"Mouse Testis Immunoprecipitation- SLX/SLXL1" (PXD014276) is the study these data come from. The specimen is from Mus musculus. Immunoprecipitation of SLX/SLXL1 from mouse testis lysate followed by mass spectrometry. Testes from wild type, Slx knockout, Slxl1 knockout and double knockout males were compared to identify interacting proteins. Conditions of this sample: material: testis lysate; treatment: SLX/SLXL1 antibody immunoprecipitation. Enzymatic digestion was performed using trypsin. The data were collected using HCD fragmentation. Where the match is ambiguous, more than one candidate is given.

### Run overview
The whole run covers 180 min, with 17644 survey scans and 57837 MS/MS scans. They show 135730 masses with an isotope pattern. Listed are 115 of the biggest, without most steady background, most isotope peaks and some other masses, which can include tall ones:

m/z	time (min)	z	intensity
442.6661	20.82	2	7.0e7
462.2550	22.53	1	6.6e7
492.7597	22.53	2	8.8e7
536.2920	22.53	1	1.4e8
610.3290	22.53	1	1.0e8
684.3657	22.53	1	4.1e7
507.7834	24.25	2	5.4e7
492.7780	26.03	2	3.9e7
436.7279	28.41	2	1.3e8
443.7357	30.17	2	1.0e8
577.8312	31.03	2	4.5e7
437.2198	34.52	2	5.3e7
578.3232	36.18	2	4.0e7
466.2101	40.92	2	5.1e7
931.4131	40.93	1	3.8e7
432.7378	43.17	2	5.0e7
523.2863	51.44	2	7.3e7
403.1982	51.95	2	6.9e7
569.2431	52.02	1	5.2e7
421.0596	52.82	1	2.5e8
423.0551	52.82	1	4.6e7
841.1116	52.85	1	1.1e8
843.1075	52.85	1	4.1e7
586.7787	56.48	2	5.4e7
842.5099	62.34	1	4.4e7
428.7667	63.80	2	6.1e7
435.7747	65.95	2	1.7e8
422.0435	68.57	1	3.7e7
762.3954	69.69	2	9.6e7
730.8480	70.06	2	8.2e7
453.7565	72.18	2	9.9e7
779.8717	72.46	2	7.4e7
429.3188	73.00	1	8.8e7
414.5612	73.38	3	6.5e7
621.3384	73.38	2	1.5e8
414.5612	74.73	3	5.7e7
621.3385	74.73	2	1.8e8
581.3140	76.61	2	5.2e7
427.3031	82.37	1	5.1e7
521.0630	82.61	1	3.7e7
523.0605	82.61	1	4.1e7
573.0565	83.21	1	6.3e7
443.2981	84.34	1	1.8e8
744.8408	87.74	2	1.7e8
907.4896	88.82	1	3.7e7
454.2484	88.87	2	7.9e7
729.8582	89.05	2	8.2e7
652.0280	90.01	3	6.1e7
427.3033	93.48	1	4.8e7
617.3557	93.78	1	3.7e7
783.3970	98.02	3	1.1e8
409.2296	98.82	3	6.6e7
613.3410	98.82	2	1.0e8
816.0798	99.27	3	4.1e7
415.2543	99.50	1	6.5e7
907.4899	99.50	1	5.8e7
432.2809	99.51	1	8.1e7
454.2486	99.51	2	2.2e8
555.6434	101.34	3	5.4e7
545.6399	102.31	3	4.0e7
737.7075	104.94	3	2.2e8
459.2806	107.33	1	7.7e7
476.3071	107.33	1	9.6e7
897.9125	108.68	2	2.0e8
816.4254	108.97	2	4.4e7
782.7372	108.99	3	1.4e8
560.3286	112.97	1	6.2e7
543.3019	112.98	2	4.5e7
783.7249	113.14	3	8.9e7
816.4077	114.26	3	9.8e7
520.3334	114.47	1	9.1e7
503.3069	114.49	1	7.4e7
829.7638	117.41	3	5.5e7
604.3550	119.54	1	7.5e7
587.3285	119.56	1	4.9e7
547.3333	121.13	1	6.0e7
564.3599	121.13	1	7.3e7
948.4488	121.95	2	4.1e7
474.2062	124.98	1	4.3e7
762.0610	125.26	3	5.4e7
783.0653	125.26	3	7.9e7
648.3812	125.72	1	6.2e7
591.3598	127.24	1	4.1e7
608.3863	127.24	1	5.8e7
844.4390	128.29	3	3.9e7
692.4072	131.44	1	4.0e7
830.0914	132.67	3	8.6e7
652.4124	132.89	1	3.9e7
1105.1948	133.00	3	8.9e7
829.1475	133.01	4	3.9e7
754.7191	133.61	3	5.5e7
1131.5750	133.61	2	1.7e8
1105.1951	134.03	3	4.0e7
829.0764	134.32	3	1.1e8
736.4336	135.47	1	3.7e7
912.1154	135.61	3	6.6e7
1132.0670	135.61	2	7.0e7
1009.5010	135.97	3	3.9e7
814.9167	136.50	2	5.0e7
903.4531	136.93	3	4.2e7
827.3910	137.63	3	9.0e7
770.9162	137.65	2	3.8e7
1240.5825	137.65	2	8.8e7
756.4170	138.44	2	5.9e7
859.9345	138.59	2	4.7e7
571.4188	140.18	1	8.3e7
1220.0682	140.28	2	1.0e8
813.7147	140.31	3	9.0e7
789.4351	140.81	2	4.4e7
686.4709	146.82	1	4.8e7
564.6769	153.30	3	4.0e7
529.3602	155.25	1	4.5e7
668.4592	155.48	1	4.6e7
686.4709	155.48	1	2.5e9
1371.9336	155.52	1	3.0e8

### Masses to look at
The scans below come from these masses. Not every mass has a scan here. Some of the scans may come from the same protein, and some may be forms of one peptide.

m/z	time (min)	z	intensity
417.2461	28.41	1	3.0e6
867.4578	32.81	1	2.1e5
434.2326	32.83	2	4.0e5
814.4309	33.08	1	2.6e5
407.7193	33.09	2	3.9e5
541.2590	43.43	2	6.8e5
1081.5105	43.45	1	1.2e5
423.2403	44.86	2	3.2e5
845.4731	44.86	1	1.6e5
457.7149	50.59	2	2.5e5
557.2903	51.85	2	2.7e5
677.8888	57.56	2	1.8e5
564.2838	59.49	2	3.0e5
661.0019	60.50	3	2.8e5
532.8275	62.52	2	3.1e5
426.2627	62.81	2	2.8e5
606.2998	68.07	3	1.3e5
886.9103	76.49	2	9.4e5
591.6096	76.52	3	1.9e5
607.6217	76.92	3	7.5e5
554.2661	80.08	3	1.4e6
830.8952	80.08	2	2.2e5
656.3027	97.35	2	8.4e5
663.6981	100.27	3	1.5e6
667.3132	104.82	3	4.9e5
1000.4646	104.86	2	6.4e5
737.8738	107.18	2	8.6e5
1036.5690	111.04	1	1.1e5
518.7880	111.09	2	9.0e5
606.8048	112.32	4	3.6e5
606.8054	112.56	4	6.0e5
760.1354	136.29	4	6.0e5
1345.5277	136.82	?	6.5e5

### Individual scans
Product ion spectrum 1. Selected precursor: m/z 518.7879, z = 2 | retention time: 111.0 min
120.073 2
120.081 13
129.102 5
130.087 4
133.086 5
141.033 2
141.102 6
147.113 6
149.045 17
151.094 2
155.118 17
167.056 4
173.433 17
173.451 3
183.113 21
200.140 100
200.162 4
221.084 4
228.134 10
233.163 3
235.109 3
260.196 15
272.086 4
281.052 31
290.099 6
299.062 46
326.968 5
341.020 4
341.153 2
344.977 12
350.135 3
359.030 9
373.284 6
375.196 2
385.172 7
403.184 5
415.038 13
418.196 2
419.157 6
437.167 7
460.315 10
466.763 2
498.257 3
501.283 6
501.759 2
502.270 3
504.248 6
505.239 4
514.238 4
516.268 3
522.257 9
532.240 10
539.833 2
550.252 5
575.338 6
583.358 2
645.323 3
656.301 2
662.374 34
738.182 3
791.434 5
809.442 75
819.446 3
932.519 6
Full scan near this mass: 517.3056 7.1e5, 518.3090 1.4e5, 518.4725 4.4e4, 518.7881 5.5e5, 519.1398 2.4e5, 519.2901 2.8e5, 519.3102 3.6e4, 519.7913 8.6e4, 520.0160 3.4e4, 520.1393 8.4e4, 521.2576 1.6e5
Peak identities: 120.081 Imm-F, 129.102 y1-H2O+, 130.087 y1-NH3+, 147.113 y1+, 200.140 a2+, 228.134 b2+, 235.109 FS internal, 260.196 y2+, 272.086 SDS-H2O internal, 290.099 SDS internal, 350.135 FSD internal, 373.284 y3+, 375.196 b3+, 403.184 SDSL internal, 437.167 FSDS internal, 460.315 y4+, 575.338 y5+, 662.374 y6+, 791.434 y7-H2O+, 809.442 y7+
Hits:
  NIFSDSLLK | 0.99
From: WD repeat-containing protein 62 (Wdr62, Q3U3T8)

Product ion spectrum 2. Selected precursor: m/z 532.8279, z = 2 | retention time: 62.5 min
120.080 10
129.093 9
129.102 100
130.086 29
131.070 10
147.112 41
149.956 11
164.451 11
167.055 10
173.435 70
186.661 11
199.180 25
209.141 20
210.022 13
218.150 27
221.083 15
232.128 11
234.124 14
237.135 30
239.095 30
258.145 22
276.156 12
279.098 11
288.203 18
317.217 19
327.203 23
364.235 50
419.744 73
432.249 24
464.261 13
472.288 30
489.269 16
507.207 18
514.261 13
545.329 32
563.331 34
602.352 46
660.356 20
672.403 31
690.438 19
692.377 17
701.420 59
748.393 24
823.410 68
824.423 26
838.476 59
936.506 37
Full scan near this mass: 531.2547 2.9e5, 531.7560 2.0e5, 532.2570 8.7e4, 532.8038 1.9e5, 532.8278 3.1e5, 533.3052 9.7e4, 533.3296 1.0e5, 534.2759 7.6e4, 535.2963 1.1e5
Peak identities: 129.102 y1-H2O+, 130.086 y1-NH3+, 147.112 y1+, 199.180 a2+, 258.145 y2-H2O+, 276.156 y2+, 327.203 VLN internal, 364.235 b3+, 419.744 y7++, 464.261 HVLN internal, 489.269 y4+, 602.352 y5+, 690.438 b6+, 701.420 y6+, 838.476 y7+
Hits:
  LIHVLNVEK | 0.99
From: WD repeat-containing protein 62 (Wdr62, Q3U3T8)
Probably co-isolated: KLYDIDVAK, charge 2, m/z 532.80; its peaks: 218.150 y2+, 317.217 y3+, 432.249 y4+, 545.329 y5+, 660.356 y6+, 748.393 b6+, 936.506 y8+

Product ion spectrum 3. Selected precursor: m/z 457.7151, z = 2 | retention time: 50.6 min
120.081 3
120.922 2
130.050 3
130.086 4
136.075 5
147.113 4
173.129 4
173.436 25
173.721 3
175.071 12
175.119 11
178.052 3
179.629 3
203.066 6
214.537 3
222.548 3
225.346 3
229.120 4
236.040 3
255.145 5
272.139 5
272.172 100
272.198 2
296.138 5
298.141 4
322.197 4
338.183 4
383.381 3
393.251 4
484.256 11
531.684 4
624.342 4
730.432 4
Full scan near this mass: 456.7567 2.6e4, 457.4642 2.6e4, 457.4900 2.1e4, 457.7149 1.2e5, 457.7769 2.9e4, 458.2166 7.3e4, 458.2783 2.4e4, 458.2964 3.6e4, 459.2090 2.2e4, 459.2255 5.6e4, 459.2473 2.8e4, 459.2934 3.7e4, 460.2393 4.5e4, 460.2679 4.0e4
Peak identities: 175.071 a2+, 175.119 y1+, 203.066 b2+, 229.120 LD internal, 255.145 y2-NH3+, 272.172 y2+, 298.141 b3-H2O+, 484.256 y4+
Hits:
  DSLDPDPR | 0.95
From: WD repeat-containing protein 62 (Wdr62, Q3U3T8)

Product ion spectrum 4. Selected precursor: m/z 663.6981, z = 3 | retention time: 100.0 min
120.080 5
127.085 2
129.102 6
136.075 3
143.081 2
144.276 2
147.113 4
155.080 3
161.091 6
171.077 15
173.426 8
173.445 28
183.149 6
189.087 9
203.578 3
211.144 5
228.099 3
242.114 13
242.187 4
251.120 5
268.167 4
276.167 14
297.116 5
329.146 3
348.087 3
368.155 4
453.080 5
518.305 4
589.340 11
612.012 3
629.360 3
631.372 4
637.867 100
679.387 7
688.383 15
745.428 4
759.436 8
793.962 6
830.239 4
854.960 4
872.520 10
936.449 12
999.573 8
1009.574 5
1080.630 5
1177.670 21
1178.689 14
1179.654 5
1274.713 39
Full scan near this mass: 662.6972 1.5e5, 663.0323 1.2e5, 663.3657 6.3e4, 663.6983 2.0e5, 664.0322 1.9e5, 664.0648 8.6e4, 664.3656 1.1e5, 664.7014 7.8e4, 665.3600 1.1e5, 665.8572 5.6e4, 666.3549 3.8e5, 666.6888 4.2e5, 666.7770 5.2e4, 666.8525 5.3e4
Peak identities: 127.085 GP-CO internal, 155.080 GP internal, 161.091 a2+, 171.077 b2-H2O+, 183.149 PL-CO internal, 189.087 b2+, 211.144 PL internal, 242.114 b3-H2O+, 268.167 GPL internal, 276.167 y2+, 329.146 b4-H2O+, 589.340 y10++, 629.360 y11-NH3++, 631.372 y5+, 637.867 y11++, 679.387 y12-H2O++, 688.383 y12++, 759.436 y6+, 872.520 y7+, 1009.574 y8+, 1080.630 y9+, 1177.670 y10+, 1274.713 y11+
Hits:
  TSASGPLTPPAHLQLLETR | 0.99
From: WD repeat-containing protein 62 (Wdr62, Q3U3T8)

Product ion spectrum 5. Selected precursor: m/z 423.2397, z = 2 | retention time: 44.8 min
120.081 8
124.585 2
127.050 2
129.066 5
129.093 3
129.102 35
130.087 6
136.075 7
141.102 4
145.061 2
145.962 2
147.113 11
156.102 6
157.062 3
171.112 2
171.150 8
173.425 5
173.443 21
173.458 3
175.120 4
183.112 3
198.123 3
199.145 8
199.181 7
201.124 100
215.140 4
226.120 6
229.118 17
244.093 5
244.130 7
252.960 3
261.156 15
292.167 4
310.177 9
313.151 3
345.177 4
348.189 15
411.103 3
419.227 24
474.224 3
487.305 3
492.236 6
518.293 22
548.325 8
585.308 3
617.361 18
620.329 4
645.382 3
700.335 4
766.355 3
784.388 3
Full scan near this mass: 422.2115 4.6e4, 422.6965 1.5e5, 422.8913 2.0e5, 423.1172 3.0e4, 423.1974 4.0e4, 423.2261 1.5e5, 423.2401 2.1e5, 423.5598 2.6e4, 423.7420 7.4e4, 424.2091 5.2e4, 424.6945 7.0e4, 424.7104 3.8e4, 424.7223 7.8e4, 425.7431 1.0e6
Peak identities: 129.102 y1-H2O+, 130.087 y1-NH3+, 147.113 y1+, 171.112 VA internal, 171.150 VV-CO internal, 199.145 VV internal, 201.124 a2+, 229.118 b2+, 244.130 y2-NH3+, 261.156 y2+, 310.177 b3-H2O+, 348.189 y3+, 419.227 y4+, 518.293 y5+, 617.361 y6+
Hits:
  DIVVASNK | 0.99
From: WD repeat-containing protein 62 (Wdr62, Q3U3T8)

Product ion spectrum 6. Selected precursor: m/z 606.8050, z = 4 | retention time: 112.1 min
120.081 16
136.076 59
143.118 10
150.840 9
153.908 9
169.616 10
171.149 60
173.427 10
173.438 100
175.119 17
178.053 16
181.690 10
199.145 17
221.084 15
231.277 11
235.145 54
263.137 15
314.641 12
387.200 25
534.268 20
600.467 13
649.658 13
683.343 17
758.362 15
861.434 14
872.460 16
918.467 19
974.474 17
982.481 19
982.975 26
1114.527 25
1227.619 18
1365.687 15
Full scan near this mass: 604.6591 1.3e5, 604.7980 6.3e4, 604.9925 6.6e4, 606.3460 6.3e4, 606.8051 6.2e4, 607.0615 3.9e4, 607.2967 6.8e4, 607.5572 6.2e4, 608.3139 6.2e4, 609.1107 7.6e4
Peak identities: 120.081 Imm-F, 136.076 Imm-Y, 171.149 a2+, 175.119 y1+, 199.145 b2+, 387.200 y3+, 534.268 y4+, 758.362 y6+, 982.481 y16++, 982.975 y16++ iso1, 1114.527 y9+, 1227.619 y10+
Hits:
  VVYVENDIQHLQDLSHFPDR | 0.90
From: WD repeat-containing protein 62 (Wdr62, Q3U3T8)

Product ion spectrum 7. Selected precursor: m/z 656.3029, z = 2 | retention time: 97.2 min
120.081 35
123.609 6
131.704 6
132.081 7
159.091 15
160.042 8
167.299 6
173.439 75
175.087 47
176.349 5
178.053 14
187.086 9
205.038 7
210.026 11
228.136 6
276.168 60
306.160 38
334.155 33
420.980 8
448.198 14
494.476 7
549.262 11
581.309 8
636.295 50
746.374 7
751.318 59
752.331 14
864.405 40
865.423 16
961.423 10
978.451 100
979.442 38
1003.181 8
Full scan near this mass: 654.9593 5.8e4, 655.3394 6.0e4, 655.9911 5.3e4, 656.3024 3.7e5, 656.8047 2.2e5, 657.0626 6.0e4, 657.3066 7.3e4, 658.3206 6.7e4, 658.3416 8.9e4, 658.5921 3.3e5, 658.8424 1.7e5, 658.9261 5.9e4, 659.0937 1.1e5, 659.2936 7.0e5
Peak identities: 120.081 Imm-F, 159.091 Imm-W, 228.136 NL internal, 276.168 y2+, 306.160 a2+, 334.155 b2+, 448.198 b3+, 549.262 y5+, 636.295 y6+, 751.318 y7+, 864.405 y8+, 961.423 y9-NH3+, 978.451 y9+
Hits:
  FWNLDSASDTR | 0.99
From: WD repeat-containing protein 62 (Wdr62, Q3U3T8)

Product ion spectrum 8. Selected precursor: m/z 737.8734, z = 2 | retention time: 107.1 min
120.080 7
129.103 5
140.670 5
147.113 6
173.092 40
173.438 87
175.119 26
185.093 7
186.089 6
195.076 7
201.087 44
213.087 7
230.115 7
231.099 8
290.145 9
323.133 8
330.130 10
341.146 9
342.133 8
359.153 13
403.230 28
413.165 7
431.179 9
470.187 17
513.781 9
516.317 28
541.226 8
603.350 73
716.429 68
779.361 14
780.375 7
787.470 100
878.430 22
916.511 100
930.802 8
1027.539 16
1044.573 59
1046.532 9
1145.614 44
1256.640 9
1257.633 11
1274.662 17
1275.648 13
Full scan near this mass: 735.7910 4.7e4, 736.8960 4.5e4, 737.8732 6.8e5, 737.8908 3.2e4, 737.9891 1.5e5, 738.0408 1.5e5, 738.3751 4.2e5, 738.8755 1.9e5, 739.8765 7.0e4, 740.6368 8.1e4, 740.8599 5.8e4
Peak identities: 173.092 a2+, 175.119 y1+, 201.087 b2+, 213.087 ET-H2O internal, 230.115 TQ internal, 231.099 ET internal, 290.145 y2+, 330.130 b3+, 403.230 y3+, 413.165 b4-H2O+, 431.179 b4+, 513.781 y9-H2O++, 516.317 y4+, 541.226 b5-H2O+, 603.350 y5+, 716.429 y6+, 787.470 y7+, 916.511 y8+, 1027.539 y9-NH3+, 1044.573 y9+, 1145.614 y10+, 1256.640 y11-H2O+, 1257.633 y11-NH3+, 1274.662 y11+
Hits:
  AEETQEALSLLDR | 0.99
From: WD repeat-containing protein 62 (Wdr62, Q3U3T8)

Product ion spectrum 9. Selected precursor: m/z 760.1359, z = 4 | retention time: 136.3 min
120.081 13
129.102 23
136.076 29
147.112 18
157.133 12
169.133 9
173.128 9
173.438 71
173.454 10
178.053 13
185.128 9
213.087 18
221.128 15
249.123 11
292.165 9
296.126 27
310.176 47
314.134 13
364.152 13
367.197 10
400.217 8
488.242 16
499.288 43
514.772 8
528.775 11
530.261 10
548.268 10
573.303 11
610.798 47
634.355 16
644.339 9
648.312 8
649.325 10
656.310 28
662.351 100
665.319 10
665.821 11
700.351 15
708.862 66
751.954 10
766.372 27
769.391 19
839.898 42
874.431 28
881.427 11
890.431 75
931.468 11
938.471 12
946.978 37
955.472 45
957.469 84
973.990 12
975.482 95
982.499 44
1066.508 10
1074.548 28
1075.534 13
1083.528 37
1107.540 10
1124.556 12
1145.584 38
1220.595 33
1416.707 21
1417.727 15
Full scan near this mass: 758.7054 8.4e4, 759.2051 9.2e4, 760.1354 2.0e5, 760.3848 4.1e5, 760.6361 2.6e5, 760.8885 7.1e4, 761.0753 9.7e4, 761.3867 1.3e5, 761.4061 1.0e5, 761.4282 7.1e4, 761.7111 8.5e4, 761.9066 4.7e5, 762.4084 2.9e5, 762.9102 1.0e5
Peak identities: 120.081 Imm-F, 129.102 y1-H2O+, 136.076 Imm-Y, 147.112 y1+, 157.133 AL-CO internal, 185.128 AL internal, 213.087 PD internal, 221.128 TF-CO internal, 249.123 TF internal, 292.165 y2-H2O+, 296.126 PDT-H2O internal, 310.176 y2+, 314.134 PDT internal, 364.152 TFD internal, 400.217 b4+, 488.242 b9++, 499.288 b5+, 528.775 b10-H2O++, 573.303 b11++, 610.798 y9++, 634.355 a6+, 644.339 b6-H2O+, 656.310 y5+, 662.351 b6+, 700.351 y11-NH3++, 708.862 y11++, 766.372 y12++, 769.391 y6+, 839.898 y13++, 874.431 b8+, 881.427 y14-H2O++, 890.431 y14++, 938.471 y15-NH3++, 946.978 y15++, 955.472 y7+, 957.469 b9-H2O+, 975.482 b9+, 982.499 y16++, 1066.508 y8-NH3+, 1074.548 b10+, 1083.528 y8+, 1145.584 b11+, 1220.595 y9+, 1416.707 y11+
Hits:
  KAEAVYPDTVALTFDPVHQWLSC(cam)VYK | 0.99
From: WD repeat-containing protein 62 (Wdr62, Q3U3T8)

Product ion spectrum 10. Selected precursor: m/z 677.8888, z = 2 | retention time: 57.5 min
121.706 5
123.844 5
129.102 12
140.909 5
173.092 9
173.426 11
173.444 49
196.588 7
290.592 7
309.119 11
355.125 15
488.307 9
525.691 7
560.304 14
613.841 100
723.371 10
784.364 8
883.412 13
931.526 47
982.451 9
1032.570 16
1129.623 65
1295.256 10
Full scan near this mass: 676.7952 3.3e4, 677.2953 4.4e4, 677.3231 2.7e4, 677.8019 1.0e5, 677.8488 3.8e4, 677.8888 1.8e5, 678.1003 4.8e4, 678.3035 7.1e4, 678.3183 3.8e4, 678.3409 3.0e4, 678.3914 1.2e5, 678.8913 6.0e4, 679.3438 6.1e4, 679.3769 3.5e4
Peak identities: 613.841 y12++, 931.526 y9+, 1032.570 y10+, 1129.623 y11+
Hits:
  KPPTPTSVLTTGR | 0.90
From: WD repeat-containing protein 62 (Wdr62, Q3U3T8)

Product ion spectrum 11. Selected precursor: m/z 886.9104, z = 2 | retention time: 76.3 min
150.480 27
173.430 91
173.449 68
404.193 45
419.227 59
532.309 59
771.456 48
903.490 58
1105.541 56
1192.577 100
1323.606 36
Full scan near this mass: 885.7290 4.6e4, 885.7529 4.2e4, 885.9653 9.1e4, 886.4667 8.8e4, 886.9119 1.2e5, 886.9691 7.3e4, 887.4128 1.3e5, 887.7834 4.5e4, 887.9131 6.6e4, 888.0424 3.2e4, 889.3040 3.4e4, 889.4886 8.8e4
Peak identities: 419.227 y4+, 532.309 y5+, 903.490 y9+, 1105.541 y11+, 1192.577 y12+, 1323.606 y13+
Hits:
  AGTGYMSSDGTNVLSGQK | 0.90
From: WD repeat-containing protein 62 (Wdr62, Q3U3T8)

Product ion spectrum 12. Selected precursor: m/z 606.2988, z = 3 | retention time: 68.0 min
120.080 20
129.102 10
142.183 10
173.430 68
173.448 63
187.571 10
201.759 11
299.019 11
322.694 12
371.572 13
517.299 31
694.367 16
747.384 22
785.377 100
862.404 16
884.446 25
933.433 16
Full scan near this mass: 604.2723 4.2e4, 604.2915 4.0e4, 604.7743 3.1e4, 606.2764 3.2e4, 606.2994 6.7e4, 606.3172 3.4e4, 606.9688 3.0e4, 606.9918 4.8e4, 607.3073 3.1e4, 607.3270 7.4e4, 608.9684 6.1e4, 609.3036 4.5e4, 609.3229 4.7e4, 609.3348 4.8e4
Peak identities: 120.080 Imm-F, 129.102 y1-H2O+, 747.384 y7+, 785.377 b7+, 862.404 y8+, 884.446 b8+, 933.433 y9+
Hits:
  RLLGDDDVADSSAFHAK | 0.90
From: WD repeat-containing protein 62 (Wdr62, Q3U3T8)

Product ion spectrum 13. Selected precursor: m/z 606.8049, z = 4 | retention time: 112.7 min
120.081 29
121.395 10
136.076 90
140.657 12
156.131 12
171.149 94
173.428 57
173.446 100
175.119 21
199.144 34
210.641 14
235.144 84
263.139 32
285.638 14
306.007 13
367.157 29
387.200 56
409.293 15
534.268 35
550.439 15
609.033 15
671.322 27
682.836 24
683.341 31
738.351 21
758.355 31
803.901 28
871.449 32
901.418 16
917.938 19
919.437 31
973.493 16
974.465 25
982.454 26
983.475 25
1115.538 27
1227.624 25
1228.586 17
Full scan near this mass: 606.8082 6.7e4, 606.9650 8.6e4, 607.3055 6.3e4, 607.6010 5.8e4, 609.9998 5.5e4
Same precursor as scan 6. The peaks in common include scan 6's b2+, y1+, y3+, y4+, y6+ and y10+.
Peak identities: 120.081 Imm-F, 136.076 Imm-Y, 171.149 a2+, 175.119 y1+, 199.144 b2+, 235.144 VY-CO internal, 263.139 VY internal, 387.200 y3+, 534.268 y4+, 671.322 y5+, 682.836 y11++, 683.341 y11++ iso1, 738.351 y12-NH3++, 758.355 y6+, 871.449 y7+, 917.938 y15++, 982.454 y16++, 1227.624 y10+
Hits:
  VVYVENDIQHLQDLSHFPDR | 0.99
From: WD repeat-containing protein 62 (Wdr62, Q3U3T8)

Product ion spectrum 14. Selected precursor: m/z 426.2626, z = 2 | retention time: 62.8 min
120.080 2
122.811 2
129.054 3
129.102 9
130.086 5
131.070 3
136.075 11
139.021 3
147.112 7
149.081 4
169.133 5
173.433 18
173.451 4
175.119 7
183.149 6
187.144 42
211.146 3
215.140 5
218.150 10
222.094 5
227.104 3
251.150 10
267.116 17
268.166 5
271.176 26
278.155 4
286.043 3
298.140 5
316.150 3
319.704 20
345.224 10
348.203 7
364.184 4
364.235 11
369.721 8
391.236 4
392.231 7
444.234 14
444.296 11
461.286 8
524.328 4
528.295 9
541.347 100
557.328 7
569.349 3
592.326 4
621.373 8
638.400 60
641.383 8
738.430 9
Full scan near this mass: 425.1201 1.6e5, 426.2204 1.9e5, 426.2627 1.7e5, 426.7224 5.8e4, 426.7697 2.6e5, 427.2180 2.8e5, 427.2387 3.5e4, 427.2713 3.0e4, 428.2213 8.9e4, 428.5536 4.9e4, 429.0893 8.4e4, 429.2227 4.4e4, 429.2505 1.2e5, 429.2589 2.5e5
Peak identities: 129.102 y1-H2O+, 130.086 y1-NH3+, 147.112 y1+, 183.149 a2+, 211.146 b2+, 278.155 y2+, 369.721 y6++, 391.236 y3+, 461.286 b4+, 528.295 y4+, 641.383 y5+, 738.430 y6+
Hits:
  LPLHLMK | 0.90
From: WD repeat-containing protein 62 (Wdr62, Q3U3T8)

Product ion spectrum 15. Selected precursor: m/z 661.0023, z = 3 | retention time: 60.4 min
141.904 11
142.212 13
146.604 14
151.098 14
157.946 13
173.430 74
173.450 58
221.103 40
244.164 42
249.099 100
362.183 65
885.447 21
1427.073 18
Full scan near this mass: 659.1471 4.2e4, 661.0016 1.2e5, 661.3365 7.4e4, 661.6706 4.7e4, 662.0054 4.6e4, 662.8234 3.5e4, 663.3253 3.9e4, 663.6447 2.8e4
Peak identities: 221.103 a2+, 244.164 y2+, 249.099 b2+, 362.183 b3+, 885.447 y7+
Hits:
  (pyro)-QHLLEINHQEQQQQPK | 0.90
From: WD repeat-containing protein 62 (Wdr62, Q3U3T8)

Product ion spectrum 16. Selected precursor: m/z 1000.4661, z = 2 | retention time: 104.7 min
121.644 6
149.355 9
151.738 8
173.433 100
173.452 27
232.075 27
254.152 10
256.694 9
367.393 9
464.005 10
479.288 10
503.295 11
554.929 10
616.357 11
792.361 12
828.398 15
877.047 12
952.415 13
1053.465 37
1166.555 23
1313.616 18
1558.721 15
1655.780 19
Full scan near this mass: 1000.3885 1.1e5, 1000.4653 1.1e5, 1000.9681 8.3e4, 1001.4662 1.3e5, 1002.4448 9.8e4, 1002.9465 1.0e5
Peak identities: 232.075 b2+, 503.295 y4+, 828.398 y15++, 952.415 y8+, 1053.465 y9+, 1166.555 y10+, 1313.616 y11+, 1558.721 y14+, 1655.780 y15+
Hits:
  AC(cam)LPSGTFLTC(cam)SSDNTIR | 0.90
From: WD repeat-containing protein 62 (Wdr62, Q3U3T8)

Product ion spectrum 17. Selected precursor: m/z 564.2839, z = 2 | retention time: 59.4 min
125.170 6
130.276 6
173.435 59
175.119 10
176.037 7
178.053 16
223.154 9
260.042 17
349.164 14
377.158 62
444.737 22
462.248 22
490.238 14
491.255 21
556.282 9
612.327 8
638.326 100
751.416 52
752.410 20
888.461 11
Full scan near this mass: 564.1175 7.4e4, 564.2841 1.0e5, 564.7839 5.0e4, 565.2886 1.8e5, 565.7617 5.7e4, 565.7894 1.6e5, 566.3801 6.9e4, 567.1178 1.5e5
Peak identities: 175.119 y1+, 349.164 a3+, 377.158 b3+, 444.737 y7++, 462.248 a4+, 490.238 b4+, 491.255 y4+, 638.326 y5+, 751.416 y6+, 888.461 y7+
Hits:
  (pyro)-QQHIFNTTR | 0.99
From: WD repeat-containing protein 62 (Wdr62, Q3U3T8)

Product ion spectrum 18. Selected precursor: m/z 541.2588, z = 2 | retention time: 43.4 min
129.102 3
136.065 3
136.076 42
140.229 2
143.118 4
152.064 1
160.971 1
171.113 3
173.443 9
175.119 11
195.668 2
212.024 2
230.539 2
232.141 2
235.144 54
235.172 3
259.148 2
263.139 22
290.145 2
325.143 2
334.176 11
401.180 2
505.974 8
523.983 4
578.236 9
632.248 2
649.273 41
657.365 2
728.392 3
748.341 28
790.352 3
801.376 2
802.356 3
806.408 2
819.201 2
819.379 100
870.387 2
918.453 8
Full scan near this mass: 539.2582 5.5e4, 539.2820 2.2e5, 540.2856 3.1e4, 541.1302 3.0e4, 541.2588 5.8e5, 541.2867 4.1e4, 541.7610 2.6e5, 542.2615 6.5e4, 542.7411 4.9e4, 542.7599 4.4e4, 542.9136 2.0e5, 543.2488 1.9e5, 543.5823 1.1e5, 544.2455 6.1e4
Peak identities: 136.076 Imm-Y, 143.118 VA-CO internal, 171.113 VA internal, 175.119 y1+, 235.144 a2+, 263.139 b2+, 290.145 y2+, 325.143 y5++, 334.176 b3+, 401.180 y3-NH3+, 578.236 y4+, 632.248 y5-NH3+, 649.273 y5+, 748.341 y6+, 801.376 y7-H2O+, 802.356 y7-NH3+, 819.379 y7+, 918.453 y8+
Hits:
  YVAVAC(cam)QDR | 0.99
From: WD repeat-containing protein 62 (Wdr62, Q3U3T8)

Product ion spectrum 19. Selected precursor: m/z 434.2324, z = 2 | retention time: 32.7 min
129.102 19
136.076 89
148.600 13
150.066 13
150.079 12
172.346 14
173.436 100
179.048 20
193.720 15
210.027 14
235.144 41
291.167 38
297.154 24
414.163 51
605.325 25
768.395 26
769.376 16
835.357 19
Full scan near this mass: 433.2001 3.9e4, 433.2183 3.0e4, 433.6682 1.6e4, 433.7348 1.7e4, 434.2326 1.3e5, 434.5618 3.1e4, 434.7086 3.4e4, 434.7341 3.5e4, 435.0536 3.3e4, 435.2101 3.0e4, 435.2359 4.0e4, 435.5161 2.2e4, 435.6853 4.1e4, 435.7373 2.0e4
Peak identities: 129.102 y1-H2O+, 136.076 Imm-Y, 235.144 a2+, 291.167 y3+, 605.325 y6+, 768.395 y7+
Hits:
  VYNTVSGK | 0.90
From: WD repeat-containing protein 62 (Wdr62, Q3U3T8)

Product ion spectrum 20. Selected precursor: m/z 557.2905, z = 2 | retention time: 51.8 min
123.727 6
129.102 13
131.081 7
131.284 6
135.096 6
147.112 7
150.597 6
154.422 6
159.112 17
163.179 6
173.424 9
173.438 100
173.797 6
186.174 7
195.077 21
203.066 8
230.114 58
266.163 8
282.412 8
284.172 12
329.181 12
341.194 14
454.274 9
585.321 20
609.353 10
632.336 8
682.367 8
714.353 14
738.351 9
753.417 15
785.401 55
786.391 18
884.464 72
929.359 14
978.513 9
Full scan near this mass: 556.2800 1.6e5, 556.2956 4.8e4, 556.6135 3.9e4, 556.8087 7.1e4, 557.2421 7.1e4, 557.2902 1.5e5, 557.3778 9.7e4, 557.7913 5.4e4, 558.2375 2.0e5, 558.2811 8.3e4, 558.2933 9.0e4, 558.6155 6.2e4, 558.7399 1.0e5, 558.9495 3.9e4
Peak identities: 129.102 y1-H2O+, 147.112 y1+, 230.114 b2+, 266.163 y2-H2O+, 284.172 y2+, 329.181 b3+, 341.194 y3+, 454.274 y4+, 585.321 y5+, 714.353 y6+, 785.401 y7+, 884.464 y8+
Hits:
  TQVAEMLGHK | 0.99
From: WD repeat-containing protein 62 (Wdr62, Q3U3T8)

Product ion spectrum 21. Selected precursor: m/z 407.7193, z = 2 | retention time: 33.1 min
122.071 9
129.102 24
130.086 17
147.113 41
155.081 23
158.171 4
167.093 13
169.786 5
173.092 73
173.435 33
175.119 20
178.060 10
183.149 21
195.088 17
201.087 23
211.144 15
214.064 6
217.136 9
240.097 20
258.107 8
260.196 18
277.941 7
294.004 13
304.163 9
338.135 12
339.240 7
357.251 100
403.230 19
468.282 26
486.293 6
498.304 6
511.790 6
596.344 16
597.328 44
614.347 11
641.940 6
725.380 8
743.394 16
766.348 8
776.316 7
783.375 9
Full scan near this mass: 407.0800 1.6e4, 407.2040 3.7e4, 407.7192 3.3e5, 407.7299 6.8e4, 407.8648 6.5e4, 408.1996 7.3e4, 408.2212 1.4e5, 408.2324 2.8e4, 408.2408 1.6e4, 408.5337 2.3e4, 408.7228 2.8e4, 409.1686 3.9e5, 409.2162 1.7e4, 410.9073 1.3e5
Peak identities: 129.102 y1-H2O+, 130.086 y1-NH3+, 147.113 y1+, 173.092 a2+, 183.149 PL-CO internal, 201.087 b2+, 211.144 PL internal, 240.097 EQ-H2O internal, 258.107 EQ internal, 260.196 y2+, 339.240 y3-H2O+, 357.251 y3+, 468.282 y4-H2O+, 486.293 y4+, 596.344 y5-H2O+, 597.328 y5-NH3+, 614.347 y5+, 725.380 y6-H2O+, 743.394 y6+
Hits:
  AEQEPLK | 0.99
From: WD repeat-containing protein 62 (Wdr62, Q3U3T8)

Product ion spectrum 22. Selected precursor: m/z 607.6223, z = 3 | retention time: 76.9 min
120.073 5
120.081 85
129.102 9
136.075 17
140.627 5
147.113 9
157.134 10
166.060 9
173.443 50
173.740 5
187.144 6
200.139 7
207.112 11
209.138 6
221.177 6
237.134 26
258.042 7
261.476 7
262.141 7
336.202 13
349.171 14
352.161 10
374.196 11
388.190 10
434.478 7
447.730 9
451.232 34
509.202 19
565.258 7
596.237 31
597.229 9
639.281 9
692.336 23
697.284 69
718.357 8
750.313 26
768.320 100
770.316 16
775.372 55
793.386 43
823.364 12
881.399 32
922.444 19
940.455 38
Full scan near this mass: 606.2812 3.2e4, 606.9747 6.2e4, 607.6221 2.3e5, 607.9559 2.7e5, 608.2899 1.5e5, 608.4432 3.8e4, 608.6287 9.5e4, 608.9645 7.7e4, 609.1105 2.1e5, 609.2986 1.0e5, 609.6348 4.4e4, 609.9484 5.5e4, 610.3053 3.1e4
Peak identities: 120.081 Imm-F, 129.102 y1-H2O+, 147.113 y1+, 209.138 a2+, 237.134 b2+, 262.141 y2+, 336.202 b3+, 349.171 y3+, 352.161 HVD internal, 388.190 b8-H2O++, 451.232 b4+, 509.202 y4+, 565.258 y10++, 596.237 y5+, 692.336 b7+, 697.284 y6+, 750.313 y7-H2O+, 768.320 y7+, 775.372 b8-H2O+, 793.386 b8+, 881.399 y8+, 922.444 b9-H2O+, 940.455 b9+
Hits:
  VHVDPSGTFLATSC(cam)SDK | 0.99
From: WD repeat-containing protein 62 (Wdr62, Q3U3T8)

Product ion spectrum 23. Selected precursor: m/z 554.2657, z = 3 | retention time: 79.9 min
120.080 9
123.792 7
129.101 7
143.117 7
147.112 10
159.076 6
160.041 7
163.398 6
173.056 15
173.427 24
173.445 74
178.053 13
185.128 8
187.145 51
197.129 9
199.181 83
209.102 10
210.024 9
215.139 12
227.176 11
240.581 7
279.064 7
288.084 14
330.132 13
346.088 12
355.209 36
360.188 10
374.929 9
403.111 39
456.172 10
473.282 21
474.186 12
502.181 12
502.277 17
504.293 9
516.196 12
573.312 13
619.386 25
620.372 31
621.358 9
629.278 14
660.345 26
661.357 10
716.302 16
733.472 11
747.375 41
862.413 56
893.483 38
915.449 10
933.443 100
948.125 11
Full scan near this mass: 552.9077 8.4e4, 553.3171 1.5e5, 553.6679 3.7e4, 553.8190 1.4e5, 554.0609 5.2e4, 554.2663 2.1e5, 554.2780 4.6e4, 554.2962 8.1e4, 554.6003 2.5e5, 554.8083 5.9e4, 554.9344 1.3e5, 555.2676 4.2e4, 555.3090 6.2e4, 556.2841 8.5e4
Relative to scan 12, the neutral mass is about 156.10 Da lighter. Recurring here: scan 12's y7+, y8+ and y9+. Shifted by that mass: that scan's b7+ to 629.278 (b6+ here).
Peak identities: 120.080 Imm-F, 129.101 y1-H2O+, 147.112 y1+, 159.076 SA internal, 173.056 GD internal, 199.181 a2+, 209.102 HA internal, 227.176 b2+, 288.084 GDD internal, 330.132 DDV internal, 346.088 DDD internal, 355.209 y3+, 403.111 GDDD internal, 502.277 y4+, 573.312 y5+, 629.278 b6+, 660.345 y6+, 747.375 y7+, 862.413 y8+, 933.443 y9+
Hits:
  LLGDDDVADSSAFHAK | 0.99
From: WD repeat-containing protein 62 (Wdr62, Q3U3T8)

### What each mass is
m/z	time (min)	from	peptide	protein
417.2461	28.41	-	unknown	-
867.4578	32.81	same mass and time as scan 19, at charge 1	VYNTVSGK	Wdr62
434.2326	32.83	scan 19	VYNTVSGK	Wdr62
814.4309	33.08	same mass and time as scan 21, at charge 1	AEQEPLK	Wdr62
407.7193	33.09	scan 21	AEQEPLK	Wdr62
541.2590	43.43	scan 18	YVAVAC(cam)QDR	Wdr62
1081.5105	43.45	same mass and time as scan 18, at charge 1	YVAVAC(cam)QDR	Wdr62
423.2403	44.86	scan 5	DIVVASNK	Wdr62
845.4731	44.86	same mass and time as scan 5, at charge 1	DIVVASNK	Wdr62
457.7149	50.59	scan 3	DSLDPDPR	Wdr62
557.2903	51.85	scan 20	TQVAEMLGHK	Wdr62
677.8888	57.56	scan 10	KPPTPTSVLTTGR	Wdr62
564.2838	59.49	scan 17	(pyro)-QQHIFNTTR	Wdr62
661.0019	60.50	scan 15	(pyro)-QHLLEINHQEQQQQPK	Wdr62
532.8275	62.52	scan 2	LIHVLNVEK	Wdr62
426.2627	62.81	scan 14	LPLHLMK	Wdr62
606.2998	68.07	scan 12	RLLGDDDVADSSAFHAK	Wdr62
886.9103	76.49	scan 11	AGTGYMSSDGTNVLSGQK	Wdr62
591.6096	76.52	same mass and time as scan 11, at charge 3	AGTGYMSSDGTNVLSGQK	Wdr62
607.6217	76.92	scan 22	VHVDPSGTFLATSC(cam)SDK	Wdr62
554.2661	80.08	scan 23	LLGDDDVADSSAFHAK	Wdr62
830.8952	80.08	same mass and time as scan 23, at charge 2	LLGDDDVADSSAFHAK	Wdr62
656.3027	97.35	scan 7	FWNLDSASDTR	Wdr62
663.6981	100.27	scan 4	TSASGPLTPPAHLQLLETR	Wdr62
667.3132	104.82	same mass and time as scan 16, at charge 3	AC(cam)LPSGTFLTC(cam)SSDNTIR	Wdr62
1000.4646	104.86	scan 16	AC(cam)LPSGTFLTC(cam)SSDNTIR	Wdr62
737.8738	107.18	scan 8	AEETQEALSLLDR	Wdr62
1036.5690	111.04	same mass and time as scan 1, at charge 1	NIFSDSLLK	Wdr62
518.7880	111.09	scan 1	NIFSDSLLK	Wdr62
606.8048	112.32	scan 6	VVYVENDIQHLQDLSHFPDR	Wdr62
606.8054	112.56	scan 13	VVYVENDIQHLQDLSHFPDR	Wdr62
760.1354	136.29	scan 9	KAEAVYPDTVALTFDPVHQWLSC(cam)VYK	Wdr62
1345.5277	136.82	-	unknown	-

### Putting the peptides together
- Scans 1, 2, 3, 4, 5, 6, 7, 8, 9, 10, 11, 12, 13, 14, 15, 16, 17, 18, 19, 20, 21, 22 and 23: 22 peptides of WD repeat-containing protein 62 (Wdr62, Q3U3T8). These scans cover residues 103-111, 146-155, 189-196, 354-379, 421-449, 453-481, 560-568, 642-650, 654-661, 679-695, 754-769, 818-825, 839-855, 868-874, 1136-1142, 1163-1206 and 1357-1375 of its 1523 residues.